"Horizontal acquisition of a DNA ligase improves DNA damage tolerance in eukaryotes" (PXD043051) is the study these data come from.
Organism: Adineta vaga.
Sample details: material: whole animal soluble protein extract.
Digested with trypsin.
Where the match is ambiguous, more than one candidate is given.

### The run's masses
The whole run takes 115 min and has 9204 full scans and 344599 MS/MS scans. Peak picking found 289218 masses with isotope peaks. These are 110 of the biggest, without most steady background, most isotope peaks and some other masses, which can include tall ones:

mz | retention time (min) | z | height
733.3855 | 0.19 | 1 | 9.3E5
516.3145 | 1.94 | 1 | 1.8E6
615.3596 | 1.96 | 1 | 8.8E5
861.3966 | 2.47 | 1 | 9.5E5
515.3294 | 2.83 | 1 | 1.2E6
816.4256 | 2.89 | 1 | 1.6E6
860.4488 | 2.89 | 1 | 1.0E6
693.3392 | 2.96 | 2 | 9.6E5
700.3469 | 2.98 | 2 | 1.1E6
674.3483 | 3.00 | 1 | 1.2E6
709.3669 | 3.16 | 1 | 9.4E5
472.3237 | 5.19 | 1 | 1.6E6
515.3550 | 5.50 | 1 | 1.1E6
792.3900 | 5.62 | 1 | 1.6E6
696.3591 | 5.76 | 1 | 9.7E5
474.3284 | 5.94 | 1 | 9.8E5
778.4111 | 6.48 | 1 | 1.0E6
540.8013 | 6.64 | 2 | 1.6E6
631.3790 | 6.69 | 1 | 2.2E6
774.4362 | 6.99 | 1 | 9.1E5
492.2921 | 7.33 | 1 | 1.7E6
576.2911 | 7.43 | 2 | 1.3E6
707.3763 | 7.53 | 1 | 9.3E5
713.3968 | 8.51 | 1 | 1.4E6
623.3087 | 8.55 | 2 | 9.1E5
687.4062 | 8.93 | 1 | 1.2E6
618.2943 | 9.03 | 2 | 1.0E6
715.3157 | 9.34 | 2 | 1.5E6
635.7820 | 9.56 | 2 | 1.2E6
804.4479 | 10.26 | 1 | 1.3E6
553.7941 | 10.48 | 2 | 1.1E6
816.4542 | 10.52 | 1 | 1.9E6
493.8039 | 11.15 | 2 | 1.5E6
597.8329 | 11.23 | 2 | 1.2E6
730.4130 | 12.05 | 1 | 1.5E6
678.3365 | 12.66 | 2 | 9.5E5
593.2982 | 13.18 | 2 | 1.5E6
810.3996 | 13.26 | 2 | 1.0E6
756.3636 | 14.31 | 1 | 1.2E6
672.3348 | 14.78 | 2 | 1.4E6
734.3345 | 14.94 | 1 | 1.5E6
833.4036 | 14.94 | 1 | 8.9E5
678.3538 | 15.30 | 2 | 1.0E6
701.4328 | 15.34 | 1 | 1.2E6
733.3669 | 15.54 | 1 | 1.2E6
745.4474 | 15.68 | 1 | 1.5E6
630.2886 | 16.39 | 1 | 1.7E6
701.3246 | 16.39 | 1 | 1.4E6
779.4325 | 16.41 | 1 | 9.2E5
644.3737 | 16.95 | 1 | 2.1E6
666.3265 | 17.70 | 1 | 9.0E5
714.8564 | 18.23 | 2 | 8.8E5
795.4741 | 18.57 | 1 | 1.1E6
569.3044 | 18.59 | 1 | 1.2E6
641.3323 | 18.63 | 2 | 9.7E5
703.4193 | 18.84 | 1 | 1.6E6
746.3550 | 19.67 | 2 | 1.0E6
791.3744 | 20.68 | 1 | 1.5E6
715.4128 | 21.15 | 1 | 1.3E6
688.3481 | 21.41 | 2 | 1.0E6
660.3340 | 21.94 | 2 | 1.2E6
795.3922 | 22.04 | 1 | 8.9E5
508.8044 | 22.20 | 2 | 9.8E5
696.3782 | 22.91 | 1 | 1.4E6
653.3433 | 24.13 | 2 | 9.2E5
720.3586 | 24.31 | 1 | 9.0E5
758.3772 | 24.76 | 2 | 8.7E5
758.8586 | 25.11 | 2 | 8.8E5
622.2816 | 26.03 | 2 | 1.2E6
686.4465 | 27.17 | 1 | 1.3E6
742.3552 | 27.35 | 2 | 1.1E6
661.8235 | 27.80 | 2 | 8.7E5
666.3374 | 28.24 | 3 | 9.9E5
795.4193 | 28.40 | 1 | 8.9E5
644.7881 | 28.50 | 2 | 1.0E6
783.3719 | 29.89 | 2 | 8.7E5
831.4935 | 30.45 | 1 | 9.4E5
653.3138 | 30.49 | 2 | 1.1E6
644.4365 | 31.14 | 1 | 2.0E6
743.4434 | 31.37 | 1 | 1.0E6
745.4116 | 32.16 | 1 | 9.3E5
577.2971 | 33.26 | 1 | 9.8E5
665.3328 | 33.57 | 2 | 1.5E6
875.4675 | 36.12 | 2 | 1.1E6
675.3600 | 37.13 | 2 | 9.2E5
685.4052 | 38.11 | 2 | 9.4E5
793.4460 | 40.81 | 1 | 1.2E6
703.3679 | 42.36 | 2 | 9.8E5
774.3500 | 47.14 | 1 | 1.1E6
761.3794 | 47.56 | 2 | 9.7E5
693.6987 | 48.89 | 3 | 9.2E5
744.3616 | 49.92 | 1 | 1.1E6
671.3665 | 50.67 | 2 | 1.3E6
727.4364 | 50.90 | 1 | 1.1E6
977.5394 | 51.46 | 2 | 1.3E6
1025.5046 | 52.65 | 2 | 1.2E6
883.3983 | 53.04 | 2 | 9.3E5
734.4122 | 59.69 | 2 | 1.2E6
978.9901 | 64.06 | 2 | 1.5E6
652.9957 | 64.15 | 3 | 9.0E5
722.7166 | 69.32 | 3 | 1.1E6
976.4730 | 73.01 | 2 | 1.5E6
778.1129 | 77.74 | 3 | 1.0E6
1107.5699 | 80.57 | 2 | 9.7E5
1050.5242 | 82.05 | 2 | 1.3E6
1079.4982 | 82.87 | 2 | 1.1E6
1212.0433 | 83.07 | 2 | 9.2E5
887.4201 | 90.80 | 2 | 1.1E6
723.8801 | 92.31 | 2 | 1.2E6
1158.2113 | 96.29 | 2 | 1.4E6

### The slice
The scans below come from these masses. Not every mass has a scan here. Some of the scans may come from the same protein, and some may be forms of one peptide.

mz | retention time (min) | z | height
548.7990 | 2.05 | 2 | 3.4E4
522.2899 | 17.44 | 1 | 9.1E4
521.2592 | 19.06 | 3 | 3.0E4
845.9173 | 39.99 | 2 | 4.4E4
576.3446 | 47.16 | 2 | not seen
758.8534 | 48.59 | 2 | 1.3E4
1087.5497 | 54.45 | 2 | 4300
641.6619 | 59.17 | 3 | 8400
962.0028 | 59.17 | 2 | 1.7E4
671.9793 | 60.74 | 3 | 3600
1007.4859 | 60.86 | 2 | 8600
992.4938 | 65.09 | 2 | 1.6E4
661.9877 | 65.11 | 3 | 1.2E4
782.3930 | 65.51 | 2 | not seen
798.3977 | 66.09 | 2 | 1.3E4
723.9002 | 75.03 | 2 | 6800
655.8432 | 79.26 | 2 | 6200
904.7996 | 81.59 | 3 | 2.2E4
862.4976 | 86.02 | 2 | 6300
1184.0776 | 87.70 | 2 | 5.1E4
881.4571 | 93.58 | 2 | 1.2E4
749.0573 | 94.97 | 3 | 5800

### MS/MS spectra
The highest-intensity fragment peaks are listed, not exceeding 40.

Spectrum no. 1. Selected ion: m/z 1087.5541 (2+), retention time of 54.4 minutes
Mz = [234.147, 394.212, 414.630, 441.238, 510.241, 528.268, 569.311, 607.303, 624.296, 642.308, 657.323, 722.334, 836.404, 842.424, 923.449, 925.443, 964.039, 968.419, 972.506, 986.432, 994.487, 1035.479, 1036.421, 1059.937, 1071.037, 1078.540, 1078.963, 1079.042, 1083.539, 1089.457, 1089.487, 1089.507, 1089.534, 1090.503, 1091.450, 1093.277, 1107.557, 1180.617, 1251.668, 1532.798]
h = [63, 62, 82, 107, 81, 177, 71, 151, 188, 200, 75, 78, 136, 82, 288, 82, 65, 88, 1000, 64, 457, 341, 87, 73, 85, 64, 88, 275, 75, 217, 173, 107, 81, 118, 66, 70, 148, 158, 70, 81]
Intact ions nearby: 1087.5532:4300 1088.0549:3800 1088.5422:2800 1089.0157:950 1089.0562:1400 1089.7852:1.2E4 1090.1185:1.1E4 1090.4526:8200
Candidate: TEPISNPTNLLASTQTSNASK
Certainty: 99%
Runners-up: none close
From: Uncharacterized protein (XAT740_LOCUS31147, A0A815GTN1, Adineta ricciae)
Identified fragments: 972.51 -> y19^2; 994.49 -> y10; 923.45 -> y9; 1079.04 -> prec-NH3^2; 642.31 -> b6; 624.30 -> b6-H2O; 528.27 -> b5; 1180.62 -> b11; 607.30 -> y6; 1107.56 -> y11; 836.40 -> y8; 441.24 -> b4; 1089.53 -> y11-H2O; 1532.80 -> y15; 722.33 -> b7-NH3; 1251.67 -> b12; 1078.54 -> prec-H2O^2; 234.15 -> y2

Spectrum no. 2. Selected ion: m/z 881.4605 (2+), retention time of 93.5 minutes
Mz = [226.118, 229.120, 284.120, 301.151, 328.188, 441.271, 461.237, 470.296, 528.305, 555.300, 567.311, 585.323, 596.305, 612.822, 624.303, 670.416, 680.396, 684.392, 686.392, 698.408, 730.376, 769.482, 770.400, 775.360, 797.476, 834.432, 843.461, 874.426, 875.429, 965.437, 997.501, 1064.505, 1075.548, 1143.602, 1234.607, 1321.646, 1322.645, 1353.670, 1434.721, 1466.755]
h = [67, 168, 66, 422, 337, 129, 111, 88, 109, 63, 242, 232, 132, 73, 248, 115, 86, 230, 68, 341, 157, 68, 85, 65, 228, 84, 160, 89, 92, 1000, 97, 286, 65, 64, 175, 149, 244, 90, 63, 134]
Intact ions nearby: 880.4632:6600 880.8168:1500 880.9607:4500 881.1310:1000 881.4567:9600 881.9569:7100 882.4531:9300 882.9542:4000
Candidate: DLVISGLVPADDFWSK
Certainty: 90%
Runners-up: none close
From: BSD domain-containing protein (IZO911_LOCUS5199, A0A813QKM5, Adineta steineri)
Identified fragments: 965.44 -> y8; 698.41 -> b7; 328.19 -> b3; 1064.51 -> y9; 567.31 -> b6-H2O; 585.32 -> b6; 797.48 -> b8; 1234.61 -> y11; 229.12 -> b2; 1321.65 -> y12; 441.27 -> b4; 670.42 -> a7; 528.31 -> b5; 680.40 -> b7-H2O; 769.48 -> a8; 1434.72 -> y13

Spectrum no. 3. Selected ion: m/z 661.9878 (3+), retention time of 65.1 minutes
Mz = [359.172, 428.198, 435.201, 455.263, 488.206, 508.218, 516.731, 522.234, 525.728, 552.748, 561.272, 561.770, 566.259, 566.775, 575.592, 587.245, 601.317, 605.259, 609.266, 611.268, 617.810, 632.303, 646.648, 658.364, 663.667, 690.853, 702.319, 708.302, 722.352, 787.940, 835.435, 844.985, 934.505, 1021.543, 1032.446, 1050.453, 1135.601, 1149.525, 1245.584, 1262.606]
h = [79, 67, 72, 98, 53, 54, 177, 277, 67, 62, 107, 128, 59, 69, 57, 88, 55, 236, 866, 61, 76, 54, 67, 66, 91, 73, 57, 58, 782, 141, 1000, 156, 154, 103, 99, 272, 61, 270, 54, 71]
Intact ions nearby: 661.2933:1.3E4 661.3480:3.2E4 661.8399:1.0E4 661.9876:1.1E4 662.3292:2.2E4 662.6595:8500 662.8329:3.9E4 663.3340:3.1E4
Candidate: MKDTEPFNSVLLSSMER
Certainty: 99%
Runners-up: none close
From: Guanine nucleotide-binding protein G(O) subunit alpha (BJG266_LOCUS5831, A0A818NUE4, Adineta steineri)
Identified fragments: 835.44 -> y7; 609.27 -> y5; 722.35 -> y6; 522.23 -> y4; 1050.45 -> b9; 1149.53 -> b10; 605.26 -> b5; 516.73 -> b9-H2O^2; 934.51 -> y8; 1021.54 -> y9; 1032.45 -> b9-H2O; 587.25 -> b5-H2O; 359.17 -> int. PFN; 435.20 -> y3; 1262.61 -> b11; 525.73 -> b9^2; 566.26 -> b10-H2O^2; 702.32 -> b6; 1245.58 -> b11-NH3

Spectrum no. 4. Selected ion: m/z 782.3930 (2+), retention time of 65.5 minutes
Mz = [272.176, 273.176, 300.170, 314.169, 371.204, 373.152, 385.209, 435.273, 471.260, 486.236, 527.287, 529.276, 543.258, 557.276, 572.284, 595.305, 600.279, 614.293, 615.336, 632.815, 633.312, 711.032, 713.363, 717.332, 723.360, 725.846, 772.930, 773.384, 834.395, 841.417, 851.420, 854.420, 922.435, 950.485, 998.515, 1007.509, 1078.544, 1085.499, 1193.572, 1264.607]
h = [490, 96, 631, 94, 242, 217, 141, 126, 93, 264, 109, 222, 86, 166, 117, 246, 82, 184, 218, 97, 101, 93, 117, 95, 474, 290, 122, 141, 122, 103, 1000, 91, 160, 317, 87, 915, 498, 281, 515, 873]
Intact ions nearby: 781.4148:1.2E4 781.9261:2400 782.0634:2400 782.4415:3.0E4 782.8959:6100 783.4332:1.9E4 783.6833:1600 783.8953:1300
Candidate: LWADAGVQQC(cam)FLR
Certainty: 99%
Runners-up: none close
From: Guanine nucleotide-binding protein G(O) subunit alpha (BJG266_LOCUS5831, A0A818NUE4, Adineta steineri)
Identified fragments: 851.42 -> y6; 1007.51 -> y8; 1264.61 -> y11; 300.17 -> b2; 1193.57 -> y10; 1078.54 -> y9; 272.18 -> a2; 723.36 -> y5; 950.49 -> y7; 725.85 -> y12^2; 486.24 -> b4; 595.31 -> y4; 371.20 -> b3; 529.28 -> a5; 373.15 -> int. WAD; 614.29 -> b6; 557.28 -> b5; 773.38 -> prec-H2O^2; 435.27 -> y3; 834.40 -> y6-NH3; 713.36 -> b7; 841.42 -> b8; 633.31 -> y11^2+i; 632.82 -> y11^2; 717.33 -> y12-NH3^2

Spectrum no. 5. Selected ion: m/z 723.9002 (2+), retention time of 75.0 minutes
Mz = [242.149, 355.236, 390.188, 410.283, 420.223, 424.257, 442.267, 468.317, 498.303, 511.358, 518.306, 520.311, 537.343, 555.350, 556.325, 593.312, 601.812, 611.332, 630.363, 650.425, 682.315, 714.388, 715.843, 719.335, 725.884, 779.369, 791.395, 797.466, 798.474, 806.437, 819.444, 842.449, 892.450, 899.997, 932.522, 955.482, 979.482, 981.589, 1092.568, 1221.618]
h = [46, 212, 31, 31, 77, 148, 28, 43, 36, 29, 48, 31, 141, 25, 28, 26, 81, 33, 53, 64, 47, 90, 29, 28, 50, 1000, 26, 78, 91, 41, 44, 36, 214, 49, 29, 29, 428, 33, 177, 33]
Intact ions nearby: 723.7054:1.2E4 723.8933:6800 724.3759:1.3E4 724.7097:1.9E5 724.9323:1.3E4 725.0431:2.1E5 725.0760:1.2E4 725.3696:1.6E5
Candidate: ILQLSIPFDSASR
Certainty: 99%
Runners-up: none close
From: Mitochondrial inner membrane protease ATP23 (XAT740_LOCUS23360, A0A814W8K2, Adineta ricciae)
Identified fragments: 779.37 -> y7; 979.48 -> y9; 892.45 -> y8; 355.24 -> b3; 1092.57 -> y10; 537.34 -> b5-H2O; 601.81 -> y11-H2O^2; 420.22 -> y4; 650.43 -> b6-H2O; 682.32 -> y6; 242.15 -> int. LQ; 468.32 -> b4; 390.19 -> y7^2; 442.27 -> int. LQLS; 555.35 -> b5

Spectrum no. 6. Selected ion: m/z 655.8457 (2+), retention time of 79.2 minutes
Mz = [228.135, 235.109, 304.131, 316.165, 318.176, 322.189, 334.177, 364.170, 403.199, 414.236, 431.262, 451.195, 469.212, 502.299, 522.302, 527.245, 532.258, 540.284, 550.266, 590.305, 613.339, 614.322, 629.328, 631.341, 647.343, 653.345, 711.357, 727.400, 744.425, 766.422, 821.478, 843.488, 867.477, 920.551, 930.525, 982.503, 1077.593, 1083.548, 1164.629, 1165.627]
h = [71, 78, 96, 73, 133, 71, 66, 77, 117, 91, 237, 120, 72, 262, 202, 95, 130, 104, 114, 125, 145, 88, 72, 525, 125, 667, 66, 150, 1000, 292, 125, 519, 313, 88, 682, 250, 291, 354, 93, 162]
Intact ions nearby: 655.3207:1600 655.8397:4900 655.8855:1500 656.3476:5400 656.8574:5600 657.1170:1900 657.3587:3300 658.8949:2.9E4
Candidate: LNTDTIMSIFR
Certainty: 99%
Runners-up: none close
From: BSD domain-containing protein (IZO911_LOCUS5199, A0A813QKM5, Adineta steineri)
Identified fragments: 653.35 -> y5; 1083.55 -> y9; 867.48 -> y7; 766.42 -> y6; 982.50 -> y8; 522.30 -> y4; 318.18 -> y5-H2O^2; 590.31 -> y10-H2O^2; 527.25 -> b5-H2O; 228.14 -> b2; 322.19 -> y2
Probable co-eluting peptide: FSFSVLEALNGK/2 at m/z 656.35, with 235.11 -> b2; 431.26 -> y4; 469.21 -> b4; 502.30 -> y5; 631.34 -> y6; 744.43 -> y7; 843.49 -> y8; 930.53 -> y9; 1077.59 -> y10; 1164.63 -> y11

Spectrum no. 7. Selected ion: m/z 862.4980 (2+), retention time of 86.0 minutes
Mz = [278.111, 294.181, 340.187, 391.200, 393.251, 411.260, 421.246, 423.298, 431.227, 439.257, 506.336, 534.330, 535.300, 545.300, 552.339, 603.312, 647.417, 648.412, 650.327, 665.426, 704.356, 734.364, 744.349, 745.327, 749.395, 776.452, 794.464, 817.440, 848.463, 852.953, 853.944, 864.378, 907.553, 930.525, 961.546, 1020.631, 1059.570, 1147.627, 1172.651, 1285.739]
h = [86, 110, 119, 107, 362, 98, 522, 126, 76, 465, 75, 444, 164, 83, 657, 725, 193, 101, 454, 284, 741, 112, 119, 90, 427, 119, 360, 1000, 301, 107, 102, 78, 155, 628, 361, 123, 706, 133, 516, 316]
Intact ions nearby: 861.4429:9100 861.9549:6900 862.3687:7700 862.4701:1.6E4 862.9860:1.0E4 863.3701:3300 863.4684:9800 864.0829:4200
Candidate: EPIVIIEIITPTTER
Certainty: 99%
Runners-up: none close
From: Protein kinase domain-containing protein (VCS650_LOCUS22021, A0A814RN35, Adineta steineri)
Identified fragments: 817.44 -> y7; 704.36 -> y6; 603.31 -> y5; 1059.57 -> y9; 552.34 -> b5; 930.53 -> y8; 421.25 -> b4-H2O; 1172.65 -> y10; 439.26 -> b4; 534.33 -> b5-H2O; 794.46 -> b7; 1285.74 -> y11; 665.43 -> b6; 647.42 -> b6-H2O; 907.55 -> b8; 423.30 -> int. PIVI; 1020.63 -> b9; 776.45 -> b7-H2O; 340.19 -> b3; 411.26 -> a4

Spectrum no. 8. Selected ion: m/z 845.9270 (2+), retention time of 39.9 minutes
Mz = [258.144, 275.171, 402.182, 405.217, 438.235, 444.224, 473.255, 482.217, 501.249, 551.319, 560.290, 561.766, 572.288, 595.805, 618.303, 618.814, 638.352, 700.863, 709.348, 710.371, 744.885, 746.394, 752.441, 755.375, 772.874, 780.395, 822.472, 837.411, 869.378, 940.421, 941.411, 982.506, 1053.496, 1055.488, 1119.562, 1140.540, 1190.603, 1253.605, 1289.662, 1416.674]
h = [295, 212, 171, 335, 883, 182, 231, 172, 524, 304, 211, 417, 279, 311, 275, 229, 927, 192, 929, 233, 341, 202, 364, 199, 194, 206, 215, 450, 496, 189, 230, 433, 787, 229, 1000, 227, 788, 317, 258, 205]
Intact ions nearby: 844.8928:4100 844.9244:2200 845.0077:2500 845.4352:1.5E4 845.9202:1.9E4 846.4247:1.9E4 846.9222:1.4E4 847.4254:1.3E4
Candidate: MAAQVAHC(pam)AVSLYQK
Certainty: 70%
Runners-up: none of these, probability 30%
From: peptidyl-tRNA hydrolase (EDS130_LOCUS19746, A0A814NNE3, Adineta ricciae), if the peptide is right
Identified fragments: 1119.56 -> y9; 709.35 -> b7; 638.35 -> y5; 438.24 -> y3; 1190.60 -> y10; 1053.50 -> b10; 501.25 -> b5; 837.41 -> prec-NH3^2; 982.51 -> y8; 561.77 -> b11-H2O^2; 744.89 -> y13^2; 405.22 -> int. LYQ; 1253.61 -> b12; 595.81 -> y10^2; 551.32 -> y4; 258.14 -> y2-NH3; 572.29 -> b6; 618.30 -> b12-H2O^2; 1289.66 -> y11; 473.26 -> a5; 1140.54 -> b11; 275.17 -> y2; 560.29 -> y9^2; 780.40 -> y14^2; 1416.67 -> b13; 772.87 -> b14^2; 700.86 -> y12-NH3^2; 482.22 -> int. VAHC(pam); 402.18 -> b4

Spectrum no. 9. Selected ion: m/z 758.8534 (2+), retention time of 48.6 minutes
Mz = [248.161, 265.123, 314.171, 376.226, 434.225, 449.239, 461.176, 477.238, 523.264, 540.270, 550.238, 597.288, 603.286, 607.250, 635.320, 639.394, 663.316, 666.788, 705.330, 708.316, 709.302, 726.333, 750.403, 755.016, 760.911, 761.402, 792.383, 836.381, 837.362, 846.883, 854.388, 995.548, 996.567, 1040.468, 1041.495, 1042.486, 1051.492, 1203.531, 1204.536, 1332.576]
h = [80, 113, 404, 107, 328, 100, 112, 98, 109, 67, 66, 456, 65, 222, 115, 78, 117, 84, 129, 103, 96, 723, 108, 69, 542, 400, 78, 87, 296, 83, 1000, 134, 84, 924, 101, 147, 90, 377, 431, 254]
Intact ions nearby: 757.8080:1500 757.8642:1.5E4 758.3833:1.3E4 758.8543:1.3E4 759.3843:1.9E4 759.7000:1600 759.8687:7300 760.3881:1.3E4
Candidate: ALEYWQEYGETK
Certainty: 99%
Runners-up: none close
From: peptidyl-tRNA hydrolase (EDS130_LOCUS19746, A0A814NNE3, Adineta ricciae)
Identified fragments: 854.39 -> y7; 1040.47 -> y8; 726.33 -> y6; 597.29 -> y5; 1204.54 -> y9+i; 314.17 -> b3; 1203.53 -> y9; 434.23 -> y4; 837.36 -> y7-NH3; 1332.58 -> y10; 607.25 -> int. EYWQ; 663.32 -> b5; 635.32 -> a5; 708.32 -> y6-H2O; 449.24 -> a4; 477.24 -> b4; 709.30 -> y6-NH3; 836.38 -> y7-H2O; 666.79 -> y10^2; 248.16 -> y2

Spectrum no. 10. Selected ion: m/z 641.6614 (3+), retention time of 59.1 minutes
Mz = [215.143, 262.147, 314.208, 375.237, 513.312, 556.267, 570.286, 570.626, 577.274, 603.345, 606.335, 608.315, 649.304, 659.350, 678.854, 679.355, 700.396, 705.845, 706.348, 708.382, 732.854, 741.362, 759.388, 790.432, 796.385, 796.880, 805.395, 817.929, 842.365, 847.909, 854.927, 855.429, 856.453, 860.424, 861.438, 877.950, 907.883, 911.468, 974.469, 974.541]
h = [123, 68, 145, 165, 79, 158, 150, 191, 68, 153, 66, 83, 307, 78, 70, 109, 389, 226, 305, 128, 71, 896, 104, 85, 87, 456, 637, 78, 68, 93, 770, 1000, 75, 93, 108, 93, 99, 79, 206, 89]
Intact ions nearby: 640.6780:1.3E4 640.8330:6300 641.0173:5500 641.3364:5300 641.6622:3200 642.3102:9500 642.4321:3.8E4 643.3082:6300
Candidate: TLVQALADHNC(cam)PIDLSR
Certainty: 99%
Runners-up: none close
From: Mitochondrial inner membrane protease ATP23 (XAT740_LOCUS23360, A0A814W8K2, Adineta ricciae)
Identified fragments: 855.43 -> y15^2+i; 741.36 -> y13^2; 854.93 -> y15^2; 805.40 -> y14^2; 796.88 -> y14-NH3^2; 700.40 -> y6; 649.30 -> y11^2; 706.35 -> y12^2+i; 705.85 -> y12^2; 974.47 -> y8; 570.63 -> y15^3+i; 375.24 -> y3; 556.27 -> y9^2; 603.35 -> y5; 570.29 -> y15^3; 314.21 -> b3; 215.14 -> b2; 860.42 -> y7; 796.39 -> y14-H2O^2; 513.31 -> b5; 911.47 -> y16^2; 732.85 -> y13-NH3^2; 262.15 -> y2

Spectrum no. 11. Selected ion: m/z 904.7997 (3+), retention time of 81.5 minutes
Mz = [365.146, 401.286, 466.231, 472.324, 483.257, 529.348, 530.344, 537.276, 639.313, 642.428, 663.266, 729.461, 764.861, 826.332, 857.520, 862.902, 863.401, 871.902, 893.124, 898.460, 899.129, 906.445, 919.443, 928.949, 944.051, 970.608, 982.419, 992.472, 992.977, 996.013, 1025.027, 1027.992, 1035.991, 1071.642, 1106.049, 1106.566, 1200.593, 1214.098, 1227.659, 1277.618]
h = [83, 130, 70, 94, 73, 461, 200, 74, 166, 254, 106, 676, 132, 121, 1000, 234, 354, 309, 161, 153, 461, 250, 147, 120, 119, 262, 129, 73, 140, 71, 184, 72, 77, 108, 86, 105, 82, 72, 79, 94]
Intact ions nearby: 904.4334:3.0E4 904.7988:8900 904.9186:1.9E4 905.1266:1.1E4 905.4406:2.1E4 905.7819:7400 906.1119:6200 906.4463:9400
Candidate: EEFEQYRPVVYSNTIQSLGAIIR
Certainty: 99%
Runners-up: none close
From: Guanine nucleotide-binding protein G(O) subunit alpha (BJG266_LOCUS5831, A0A818NUE4, Adineta steineri)
Identified fragments: 857.52 -> y8; 729.46 -> y7; 529.35 -> y5; 899.13 -> prec-NH3^3; 863.40 -> b14-NH3^2; 871.90 -> b14^2; 970.61 -> y9; 642.43 -> y6; 862.90 -> b14-H2O^2; 639.31 -> b10^2; 919.44 -> b15-H2O^2; 992.98 -> b16^2+i; 401.29 -> y3; 982.42 -> b7; 826.33 -> b6; 944.05 -> y17^2; 1071.64 -> y10; 663.27 -> b5; 1277.62 -> b10; 472.32 -> y4; 365.15 -> int. YSN; 1227.66 -> y21^2; 1035.99 -> b17^2; 992.47 -> b16^2

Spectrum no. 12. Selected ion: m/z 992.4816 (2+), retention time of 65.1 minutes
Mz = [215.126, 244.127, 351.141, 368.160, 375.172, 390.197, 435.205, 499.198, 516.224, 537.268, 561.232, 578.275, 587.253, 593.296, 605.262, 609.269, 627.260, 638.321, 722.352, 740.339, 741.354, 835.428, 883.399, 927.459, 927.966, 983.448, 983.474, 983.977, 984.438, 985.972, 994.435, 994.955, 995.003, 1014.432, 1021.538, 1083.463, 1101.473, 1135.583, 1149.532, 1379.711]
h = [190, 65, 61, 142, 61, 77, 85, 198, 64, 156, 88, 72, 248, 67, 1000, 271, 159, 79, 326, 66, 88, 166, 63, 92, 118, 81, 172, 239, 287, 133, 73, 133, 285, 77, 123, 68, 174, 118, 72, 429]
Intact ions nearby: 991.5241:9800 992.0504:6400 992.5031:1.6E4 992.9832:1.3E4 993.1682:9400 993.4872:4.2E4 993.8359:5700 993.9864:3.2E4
Same neutral mass as scan 3, at another charge and at about the same time. Shared peaks include that scan's b5, b10, y3, y5, y6, y7 and y9.
Candidate: MKDTEPFNSVLLSSMER
Certainty: 99%
Runners-up: none close
From: Guanine nucleotide-binding protein G(O) subunit alpha (BJG266_LOCUS5831, A0A818NUE4, Adineta steineri)
Identified fragments: 605.26 -> b5; 1379.71 -> y12; 722.35 -> y6; 609.27 -> y5; 587.25 -> b5-H2O; 983.98 -> prec-NH3^2; 983.47 -> prec-H2O^2; 835.43 -> y7; 1021.54 -> y9; 1135.58 -> y10; 435.21 -> y3; 1149.53 -> b10; 375.17 -> b3

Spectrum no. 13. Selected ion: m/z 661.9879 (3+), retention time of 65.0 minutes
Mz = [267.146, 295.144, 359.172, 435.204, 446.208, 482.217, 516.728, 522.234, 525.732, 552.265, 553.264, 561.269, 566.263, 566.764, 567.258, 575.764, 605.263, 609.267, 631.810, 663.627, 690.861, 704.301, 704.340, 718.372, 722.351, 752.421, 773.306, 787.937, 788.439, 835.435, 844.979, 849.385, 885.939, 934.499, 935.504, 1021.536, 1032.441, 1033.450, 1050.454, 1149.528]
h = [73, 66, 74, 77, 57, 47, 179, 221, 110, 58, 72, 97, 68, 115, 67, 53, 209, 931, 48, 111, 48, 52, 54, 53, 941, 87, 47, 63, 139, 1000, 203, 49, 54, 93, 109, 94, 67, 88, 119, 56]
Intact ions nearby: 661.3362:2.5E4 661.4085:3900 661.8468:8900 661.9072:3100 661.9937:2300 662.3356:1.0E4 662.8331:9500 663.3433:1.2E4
Same precursor as scan 3 and at about the same time. Shared peaks include scan 3's b10, y3, y4, y5, y6, y7, y8 and y9.
Candidate: MKDTEPFNSVLLSSMER
Certainty: 99%
Runners-up: none close
From: Guanine nucleotide-binding protein G(O) subunit alpha (BJG266_LOCUS5831, A0A818NUE4, Adineta steineri)
Identified fragments: 835.44 -> y7; 722.35 -> y6; 609.27 -> y5; 522.23 -> y4; 605.26 -> b5; 516.73 -> b9-H2O^2; 1050.45 -> b9; 525.73 -> b9^2; 935.50 -> y8+i; 1021.54 -> y9; 934.50 -> y8; 435.20 -> y3; 359.17 -> int. PFN; 566.26 -> b10-H2O^2; 1032.44 -> b9-H2O; 1149.53 -> b10; 704.34 -> y6-H2O; 849.39 -> b7; 631.81 -> b11^2; 482.22 -> b8^2

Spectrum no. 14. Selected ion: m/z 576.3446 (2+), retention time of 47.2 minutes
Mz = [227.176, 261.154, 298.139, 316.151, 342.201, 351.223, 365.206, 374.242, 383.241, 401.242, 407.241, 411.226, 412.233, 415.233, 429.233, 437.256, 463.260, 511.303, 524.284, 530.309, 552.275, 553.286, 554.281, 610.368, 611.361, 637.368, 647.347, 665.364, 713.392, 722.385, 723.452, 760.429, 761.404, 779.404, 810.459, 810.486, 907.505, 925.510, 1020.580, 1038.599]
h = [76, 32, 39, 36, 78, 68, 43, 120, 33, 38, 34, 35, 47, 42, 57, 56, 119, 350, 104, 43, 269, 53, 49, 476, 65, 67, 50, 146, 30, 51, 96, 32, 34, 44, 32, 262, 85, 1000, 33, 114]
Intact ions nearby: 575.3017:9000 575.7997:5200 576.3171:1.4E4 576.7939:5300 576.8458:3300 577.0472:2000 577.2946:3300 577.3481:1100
Candidate: LIDSIVHLGGK
Certainty: 99%
Runners-up: none close
From: Uncharacterized protein (XAT740_LOCUS31147, A0A815GTN1, Adineta ricciae)
Identified fragments: 925.51 -> y9; 610.37 -> y6; 511.30 -> y5; 810.49 -> y8; 374.24 -> y4; 463.26 -> y9^2; 1038.60 -> y10; 723.45 -> y7; 907.51 -> y9-H2O; 342.20 -> b3; 227.18 -> b2; 429.23 -> b4; 298.14 -> int. IDS-H2O; 401.24 -> a4; 316.15 -> int. IDS; 411.23 -> b4-H2O; 407.24 -> int. VHLG; 1020.58 -> y10-H2O; 261.15 -> y3; 760.43 -> b7-H2O

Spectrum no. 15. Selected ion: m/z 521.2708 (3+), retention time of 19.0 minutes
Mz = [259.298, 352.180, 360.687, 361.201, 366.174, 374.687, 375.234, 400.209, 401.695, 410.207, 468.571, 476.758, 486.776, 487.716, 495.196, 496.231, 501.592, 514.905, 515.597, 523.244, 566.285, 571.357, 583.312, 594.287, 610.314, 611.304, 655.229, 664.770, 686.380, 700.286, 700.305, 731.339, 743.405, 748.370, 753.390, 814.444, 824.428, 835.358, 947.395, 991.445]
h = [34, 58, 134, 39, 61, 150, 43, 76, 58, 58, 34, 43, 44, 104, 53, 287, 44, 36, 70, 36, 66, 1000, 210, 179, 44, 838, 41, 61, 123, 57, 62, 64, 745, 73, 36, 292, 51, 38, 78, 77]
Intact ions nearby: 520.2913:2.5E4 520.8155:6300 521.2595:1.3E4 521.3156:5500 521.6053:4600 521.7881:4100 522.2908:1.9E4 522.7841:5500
Candidate: unassigned

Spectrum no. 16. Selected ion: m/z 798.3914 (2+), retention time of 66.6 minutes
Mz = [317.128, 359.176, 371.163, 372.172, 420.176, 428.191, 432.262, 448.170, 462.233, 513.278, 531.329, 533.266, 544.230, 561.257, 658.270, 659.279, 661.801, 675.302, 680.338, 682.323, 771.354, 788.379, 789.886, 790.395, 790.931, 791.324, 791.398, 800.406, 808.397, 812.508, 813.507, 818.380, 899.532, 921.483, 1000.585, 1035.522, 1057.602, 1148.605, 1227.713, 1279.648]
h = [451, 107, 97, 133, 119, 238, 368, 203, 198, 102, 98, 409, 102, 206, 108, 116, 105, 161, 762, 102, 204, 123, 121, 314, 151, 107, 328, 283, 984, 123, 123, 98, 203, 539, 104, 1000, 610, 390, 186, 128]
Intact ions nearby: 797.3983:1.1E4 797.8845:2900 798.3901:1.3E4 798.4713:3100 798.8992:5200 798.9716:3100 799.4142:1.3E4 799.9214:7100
Candidate: AMNMLNIQFASAER
Certainty: 99%
Runners-up: none close
From: Guanine nucleotide-binding protein G(O) subunit alpha (BJG266_LOCUS5831, A0A818NUE4, Adineta steineri)
Identified fragments: 1035.52 -> y9; 808.40 -> y7; 680.34 -> y6; 921.48 -> y8; 317.13 -> b3; 533.27 -> y5; 1148.61 -> y10; 790.40 -> y7-H2O; 561.26 -> b5; 771.35 -> b7-NH3; 448.17 -> b4; 462.23 -> y4; 675.30 -> b6; 1279.65 -> y11; 788.38 -> b7; 789.89 -> prec-NH3^2; 420.18 -> a4; 658.27 -> b6-NH3; 359.18 -> int. NML; 544.23 -> b5-NH3

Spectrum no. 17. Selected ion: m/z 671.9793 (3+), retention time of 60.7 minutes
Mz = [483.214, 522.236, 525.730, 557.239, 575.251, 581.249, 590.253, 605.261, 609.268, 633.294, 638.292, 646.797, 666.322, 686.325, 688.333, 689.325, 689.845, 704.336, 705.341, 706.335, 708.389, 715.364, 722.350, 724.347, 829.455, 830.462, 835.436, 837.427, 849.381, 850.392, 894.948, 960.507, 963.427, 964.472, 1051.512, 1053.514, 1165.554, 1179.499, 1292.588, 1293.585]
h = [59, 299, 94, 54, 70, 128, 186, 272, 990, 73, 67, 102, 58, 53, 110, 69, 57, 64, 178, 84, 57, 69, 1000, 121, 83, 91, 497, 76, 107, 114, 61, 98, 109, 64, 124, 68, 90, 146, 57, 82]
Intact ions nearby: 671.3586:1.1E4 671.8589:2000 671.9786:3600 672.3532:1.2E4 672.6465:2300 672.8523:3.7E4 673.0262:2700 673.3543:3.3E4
Candidate: MKDTEPFNSELLSSMER
Certainty: 99%
Runners-up: none close
From: a variant or close relative of Guanine nucleotide-binding protein G(O) subunit alpha (BJG266_LOCUS5831, A0A818NUE4, Adineta steineri)
Identified fragments: 722.35 -> y6; 609.27 -> y5; 835.44 -> y7; 522.24 -> y4; 605.26 -> b5; 590.25 -> b10^2; 705.34 -> y12^2; 1179.50 -> b10; 581.25 -> b10-H2O^2; 1051.51 -> y9; 850.39 -> b7+i; 688.33 -> int. PFNSEL; 963.43 -> b8; 849.38 -> b7; 646.80 -> b11^2; 525.73 -> b9^2; 1165.55 -> y10; 1293.59 -> b11+i; 575.25 -> int. PFNSE; 704.34 -> y6-H2O; 964.47 -> y8; 1292.59 -> b11

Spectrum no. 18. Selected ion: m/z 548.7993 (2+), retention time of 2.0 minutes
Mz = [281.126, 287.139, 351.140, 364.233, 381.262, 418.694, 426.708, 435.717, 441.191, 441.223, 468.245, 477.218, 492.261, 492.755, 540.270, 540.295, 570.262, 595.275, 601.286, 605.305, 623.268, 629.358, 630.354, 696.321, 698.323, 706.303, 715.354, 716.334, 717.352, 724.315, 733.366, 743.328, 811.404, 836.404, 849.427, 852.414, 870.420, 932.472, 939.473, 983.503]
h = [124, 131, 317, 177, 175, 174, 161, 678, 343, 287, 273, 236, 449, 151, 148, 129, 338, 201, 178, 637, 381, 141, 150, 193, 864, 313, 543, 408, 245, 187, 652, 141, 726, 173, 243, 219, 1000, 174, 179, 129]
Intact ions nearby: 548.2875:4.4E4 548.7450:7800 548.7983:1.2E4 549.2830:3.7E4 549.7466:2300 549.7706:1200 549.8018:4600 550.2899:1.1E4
Candidate: IIHQHGYTK
Certainty: 99%
Runners-up: none close
From: Guanine nucleotide-binding protein G(O) subunit alpha (BJG266_LOCUS5831, A0A818NUE4, Adineta steineri)
Identified fragments: 870.42 -> y7; 435.72 -> y7^2; 733.37 -> y6; 605.31 -> y5; 715.35 -> y6-H2O; 492.26 -> y8^2; 716.33 -> y6-NH3; 468.25 -> y4; 849.43 -> b7; 852.41 -> y7-H2O; 364.23 -> b3; 932.47 -> b8-H2O; 426.71 -> y7-H2O^2; 629.36 -> b5; 540.30 -> prec-NH3^2; 983.50 -> y8

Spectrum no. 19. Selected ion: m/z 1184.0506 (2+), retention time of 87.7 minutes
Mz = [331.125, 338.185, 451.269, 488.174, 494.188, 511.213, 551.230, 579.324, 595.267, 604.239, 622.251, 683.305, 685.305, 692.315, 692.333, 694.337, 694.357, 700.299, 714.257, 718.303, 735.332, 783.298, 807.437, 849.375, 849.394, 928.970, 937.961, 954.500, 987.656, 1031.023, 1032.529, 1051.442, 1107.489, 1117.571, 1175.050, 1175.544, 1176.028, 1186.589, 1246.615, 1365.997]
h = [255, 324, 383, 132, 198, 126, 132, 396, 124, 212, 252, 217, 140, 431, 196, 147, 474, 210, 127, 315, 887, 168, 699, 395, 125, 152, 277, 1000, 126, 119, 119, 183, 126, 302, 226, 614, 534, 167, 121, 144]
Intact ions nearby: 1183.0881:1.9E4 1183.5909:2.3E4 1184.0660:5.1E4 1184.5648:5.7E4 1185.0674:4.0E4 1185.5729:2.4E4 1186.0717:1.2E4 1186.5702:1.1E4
Candidate: SNEYQLNDSAQYFLDQLYR
Certainty: 99%
Runners-up: none close
From: Guanine nucleotide-binding protein G(O) subunit alpha (BJG266_LOCUS5831, A0A818NUE4, Adineta steineri)
Identified fragments: 954.50 -> y7; 735.33 -> b6; 807.44 -> y6; 1175.54 -> prec-NH3^2; 694.36 -> y5; 579.32 -> y4; 849.38 -> b7; 451.27 -> y3; 338.19 -> y2; 718.30 -> b6-NH3; 1117.57 -> y8; 331.13 -> b3; 622.25 -> b5; 1175.05 -> prec-H2O^2; 604.24 -> b5-H2O; 494.19 -> b4; 1051.44 -> b9

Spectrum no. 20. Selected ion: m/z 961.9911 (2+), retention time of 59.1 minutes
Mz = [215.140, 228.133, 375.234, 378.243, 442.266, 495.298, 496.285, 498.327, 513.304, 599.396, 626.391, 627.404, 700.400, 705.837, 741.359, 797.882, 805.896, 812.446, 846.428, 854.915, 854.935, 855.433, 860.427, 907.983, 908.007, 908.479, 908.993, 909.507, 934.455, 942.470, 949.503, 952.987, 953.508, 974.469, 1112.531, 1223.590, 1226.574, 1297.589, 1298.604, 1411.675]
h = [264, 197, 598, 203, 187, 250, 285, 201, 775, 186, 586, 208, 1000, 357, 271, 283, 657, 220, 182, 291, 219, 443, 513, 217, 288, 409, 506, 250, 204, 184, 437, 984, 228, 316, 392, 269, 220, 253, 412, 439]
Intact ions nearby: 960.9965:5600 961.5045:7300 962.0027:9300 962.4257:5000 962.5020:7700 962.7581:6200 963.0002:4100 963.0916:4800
The same neutral mass as scan 10, at another charge and at about the same time. Shared peaks include that scan's b5, y3, y6, y7, y8, y12^2, y13^2 and y15^2.
Candidate: TLVQALADHNC(cam)PIDLSR
Certainty: 99%
Runners-up: none close
From: Mitochondrial inner membrane protease ATP23 (XAT740_LOCUS23360, A0A814W8K2, Adineta ricciae)
Identified fragments: 700.40 -> y6; 952.99 -> prec-H2O^2; 513.30 -> b5; 375.23 -> y3; 626.39 -> b6; 860.43 -> y7; 855.43 -> y15^2+i; 949.50 -> b9; 705.84 -> y12^2; 974.47 -> y8; 496.29 -> b5-NH3; 741.36 -> y13^2; 1223.59 -> b11; 215.14 -> b2; 1297.59 -> y11; 495.30 -> b5-H2O; 812.45 -> b8; 1226.57 -> y10; 854.94 -> y15^2; 228.13 -> int. VQ; 442.27 -> b4; 846.43 -> y15-NH3^2

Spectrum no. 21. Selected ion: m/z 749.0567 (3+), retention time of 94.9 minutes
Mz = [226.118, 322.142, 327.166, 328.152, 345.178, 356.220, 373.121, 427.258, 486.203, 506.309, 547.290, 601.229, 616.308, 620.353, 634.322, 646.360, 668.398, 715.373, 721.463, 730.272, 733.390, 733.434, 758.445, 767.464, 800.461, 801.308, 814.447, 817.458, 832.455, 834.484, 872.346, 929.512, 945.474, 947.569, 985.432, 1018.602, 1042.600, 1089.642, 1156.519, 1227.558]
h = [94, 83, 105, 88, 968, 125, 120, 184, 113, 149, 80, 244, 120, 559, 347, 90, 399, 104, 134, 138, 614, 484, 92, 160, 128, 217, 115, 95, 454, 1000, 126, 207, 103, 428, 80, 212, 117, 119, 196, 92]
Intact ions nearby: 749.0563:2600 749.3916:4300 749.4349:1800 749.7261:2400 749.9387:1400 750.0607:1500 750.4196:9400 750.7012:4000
Candidate: no peptide assigned

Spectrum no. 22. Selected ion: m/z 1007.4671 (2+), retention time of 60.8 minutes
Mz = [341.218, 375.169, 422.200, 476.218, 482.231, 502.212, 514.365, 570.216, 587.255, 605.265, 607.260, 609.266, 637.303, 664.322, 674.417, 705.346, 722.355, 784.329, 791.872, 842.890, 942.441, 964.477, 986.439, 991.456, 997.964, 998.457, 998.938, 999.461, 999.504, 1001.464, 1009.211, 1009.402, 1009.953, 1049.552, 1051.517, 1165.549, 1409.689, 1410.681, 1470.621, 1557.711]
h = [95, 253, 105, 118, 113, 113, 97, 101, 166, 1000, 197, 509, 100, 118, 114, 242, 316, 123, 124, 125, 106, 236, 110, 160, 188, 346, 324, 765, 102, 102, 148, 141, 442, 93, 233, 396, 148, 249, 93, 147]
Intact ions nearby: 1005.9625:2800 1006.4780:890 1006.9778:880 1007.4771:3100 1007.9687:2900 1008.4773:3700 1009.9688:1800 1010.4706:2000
Same neutral mass as scan 17, at another charge and at about the same time. Shared peaks include that scan's b5, y5, y6, y8, y9, y10 and y12^2.
Candidate: MKDTEPFNSELLSSMER
Certainty: 99%
Runners-up: none close
From: a variant or close relative of Guanine nucleotide-binding protein G(O) subunit alpha (BJG266_LOCUS5831, A0A818NUE4, Adineta steineri)
Identified fragments: 605.27 -> b5; 609.27 -> y5; 1165.55 -> y10; 998.46 -> prec-H2O^2; 998.94 -> prec-NH3^2; 722.36 -> y6; 375.17 -> b3; 1410.68 -> y12+i; 705.35 -> y12^2; 964.48 -> y8; 1051.52 -> y9; 587.26 -> b5-H2O; 1409.69 -> y12; 476.22 -> b4

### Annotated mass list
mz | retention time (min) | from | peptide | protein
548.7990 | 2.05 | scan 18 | IIHQHGYTK | Guanine nucleotide-binding protein G(O) subunit alpha (A0A818NUE4)
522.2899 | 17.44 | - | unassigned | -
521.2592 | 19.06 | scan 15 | unassigned | -
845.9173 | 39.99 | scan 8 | MAAQVAHC(pam)AVSLYQK (uncertain) | peptidyl-tRNA hydrolase (A0A814NNE3), if the peptide is right
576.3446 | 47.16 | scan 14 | LIDSIVHLGGK | Uncharacterized protein (A0A815GTN1)
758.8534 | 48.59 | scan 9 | ALEYWQEYGETK | peptidyl-tRNA hydrolase (A0A814NNE3)
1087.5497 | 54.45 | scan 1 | TEPISNPTNLLASTQTSNASK | Uncharacterized protein (A0A815GTN1)
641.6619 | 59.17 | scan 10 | TLVQALADHNC(cam)PIDLSR | Mitochondrial inner membrane protease ATP23 (A0A814W8K2)
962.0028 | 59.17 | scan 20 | TLVQALADHNC(cam)PIDLSR | Mitochondrial inner membrane protease ATP23 (A0A814W8K2)
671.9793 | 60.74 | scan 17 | MKDTEPFNSELLSSMER | a variant or close relative of Guanine nucleotide-binding protein G(O) subunit alpha (A0A818NUE4)
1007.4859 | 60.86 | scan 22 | MKDTEPFNSELLSSMER | a variant or close relative of Guanine nucleotide-binding protein G(O) subunit alpha (A0A818NUE4)
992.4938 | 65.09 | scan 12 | MKDTEPFNSVLLSSMER | Guanine nucleotide-binding protein G(O) subunit alpha (A0A818NUE4)
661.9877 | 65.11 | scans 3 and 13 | MKDTEPFNSVLLSSMER | Guanine nucleotide-binding protein G(O) subunit alpha (A0A818NUE4)
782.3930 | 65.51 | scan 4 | LWADAGVQQC(cam)FLR | Guanine nucleotide-binding protein G(O) subunit alpha (A0A818NUE4)
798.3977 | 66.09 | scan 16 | AMNMLNIQFASAER | Guanine nucleotide-binding protein G(O) subunit alpha (A0A818NUE4)
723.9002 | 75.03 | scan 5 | ILQLSIPFDSASR | Mitochondrial inner membrane protease ATP23 (A0A814W8K2)
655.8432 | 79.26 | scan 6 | LNTDTIMSIFR | BSD domain-containing protein (A0A813QKM5)
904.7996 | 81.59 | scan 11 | EEFEQYRPVVYSNTIQSLGAIIR | Guanine nucleotide-binding protein G(O) subunit alpha (A0A818NUE4)
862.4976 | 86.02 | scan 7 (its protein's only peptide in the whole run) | EPIVIIEIITPTTER | Protein kinase domain-containing protein (A0A814RN35) (rests on one peptide)
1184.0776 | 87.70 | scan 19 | SNEYQLNDSAQYFLDQLYR | Guanine nucleotide-binding protein G(O) subunit alpha (A0A818NUE4)
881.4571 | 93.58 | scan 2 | DLVISGLVPADDFWSK | BSD domain-containing protein (A0A813QKM5)
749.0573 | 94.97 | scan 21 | unassigned | -

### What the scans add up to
- Scans 1 and 14: 2 peptides of Uncharacterized protein (XAT740_LOCUS31147, A0A815GTN1, Adineta ricciae). These scans cover residues 32-42 and 50-70 of its 677 residues.
- Scans 2 and 6: 2 peptides of BSD domain-containing protein (IZO911_LOCUS5199, A0A813QKM5, Adineta steineri). These scans cover residues 132-147 and 187-197 of its 545 residues.
- Scans 3, 4, 11, 12, 13, 16, 17, 18, 19 and 22: 7 peptides of Guanine nucleotide-binding protein G(O) subunit alpha (BJG266_LOCUS5831, A0A818NUE4, Adineta steineri) or of its close relatives.
- Scans 5, 10 and 20: 2 peptides of Mitochondrial inner membrane protease ATP23 (XAT740_LOCUS23360, A0A814W8K2, Adineta ricciae). These scans cover residues 72-84 and 108-124 of its 282 residues.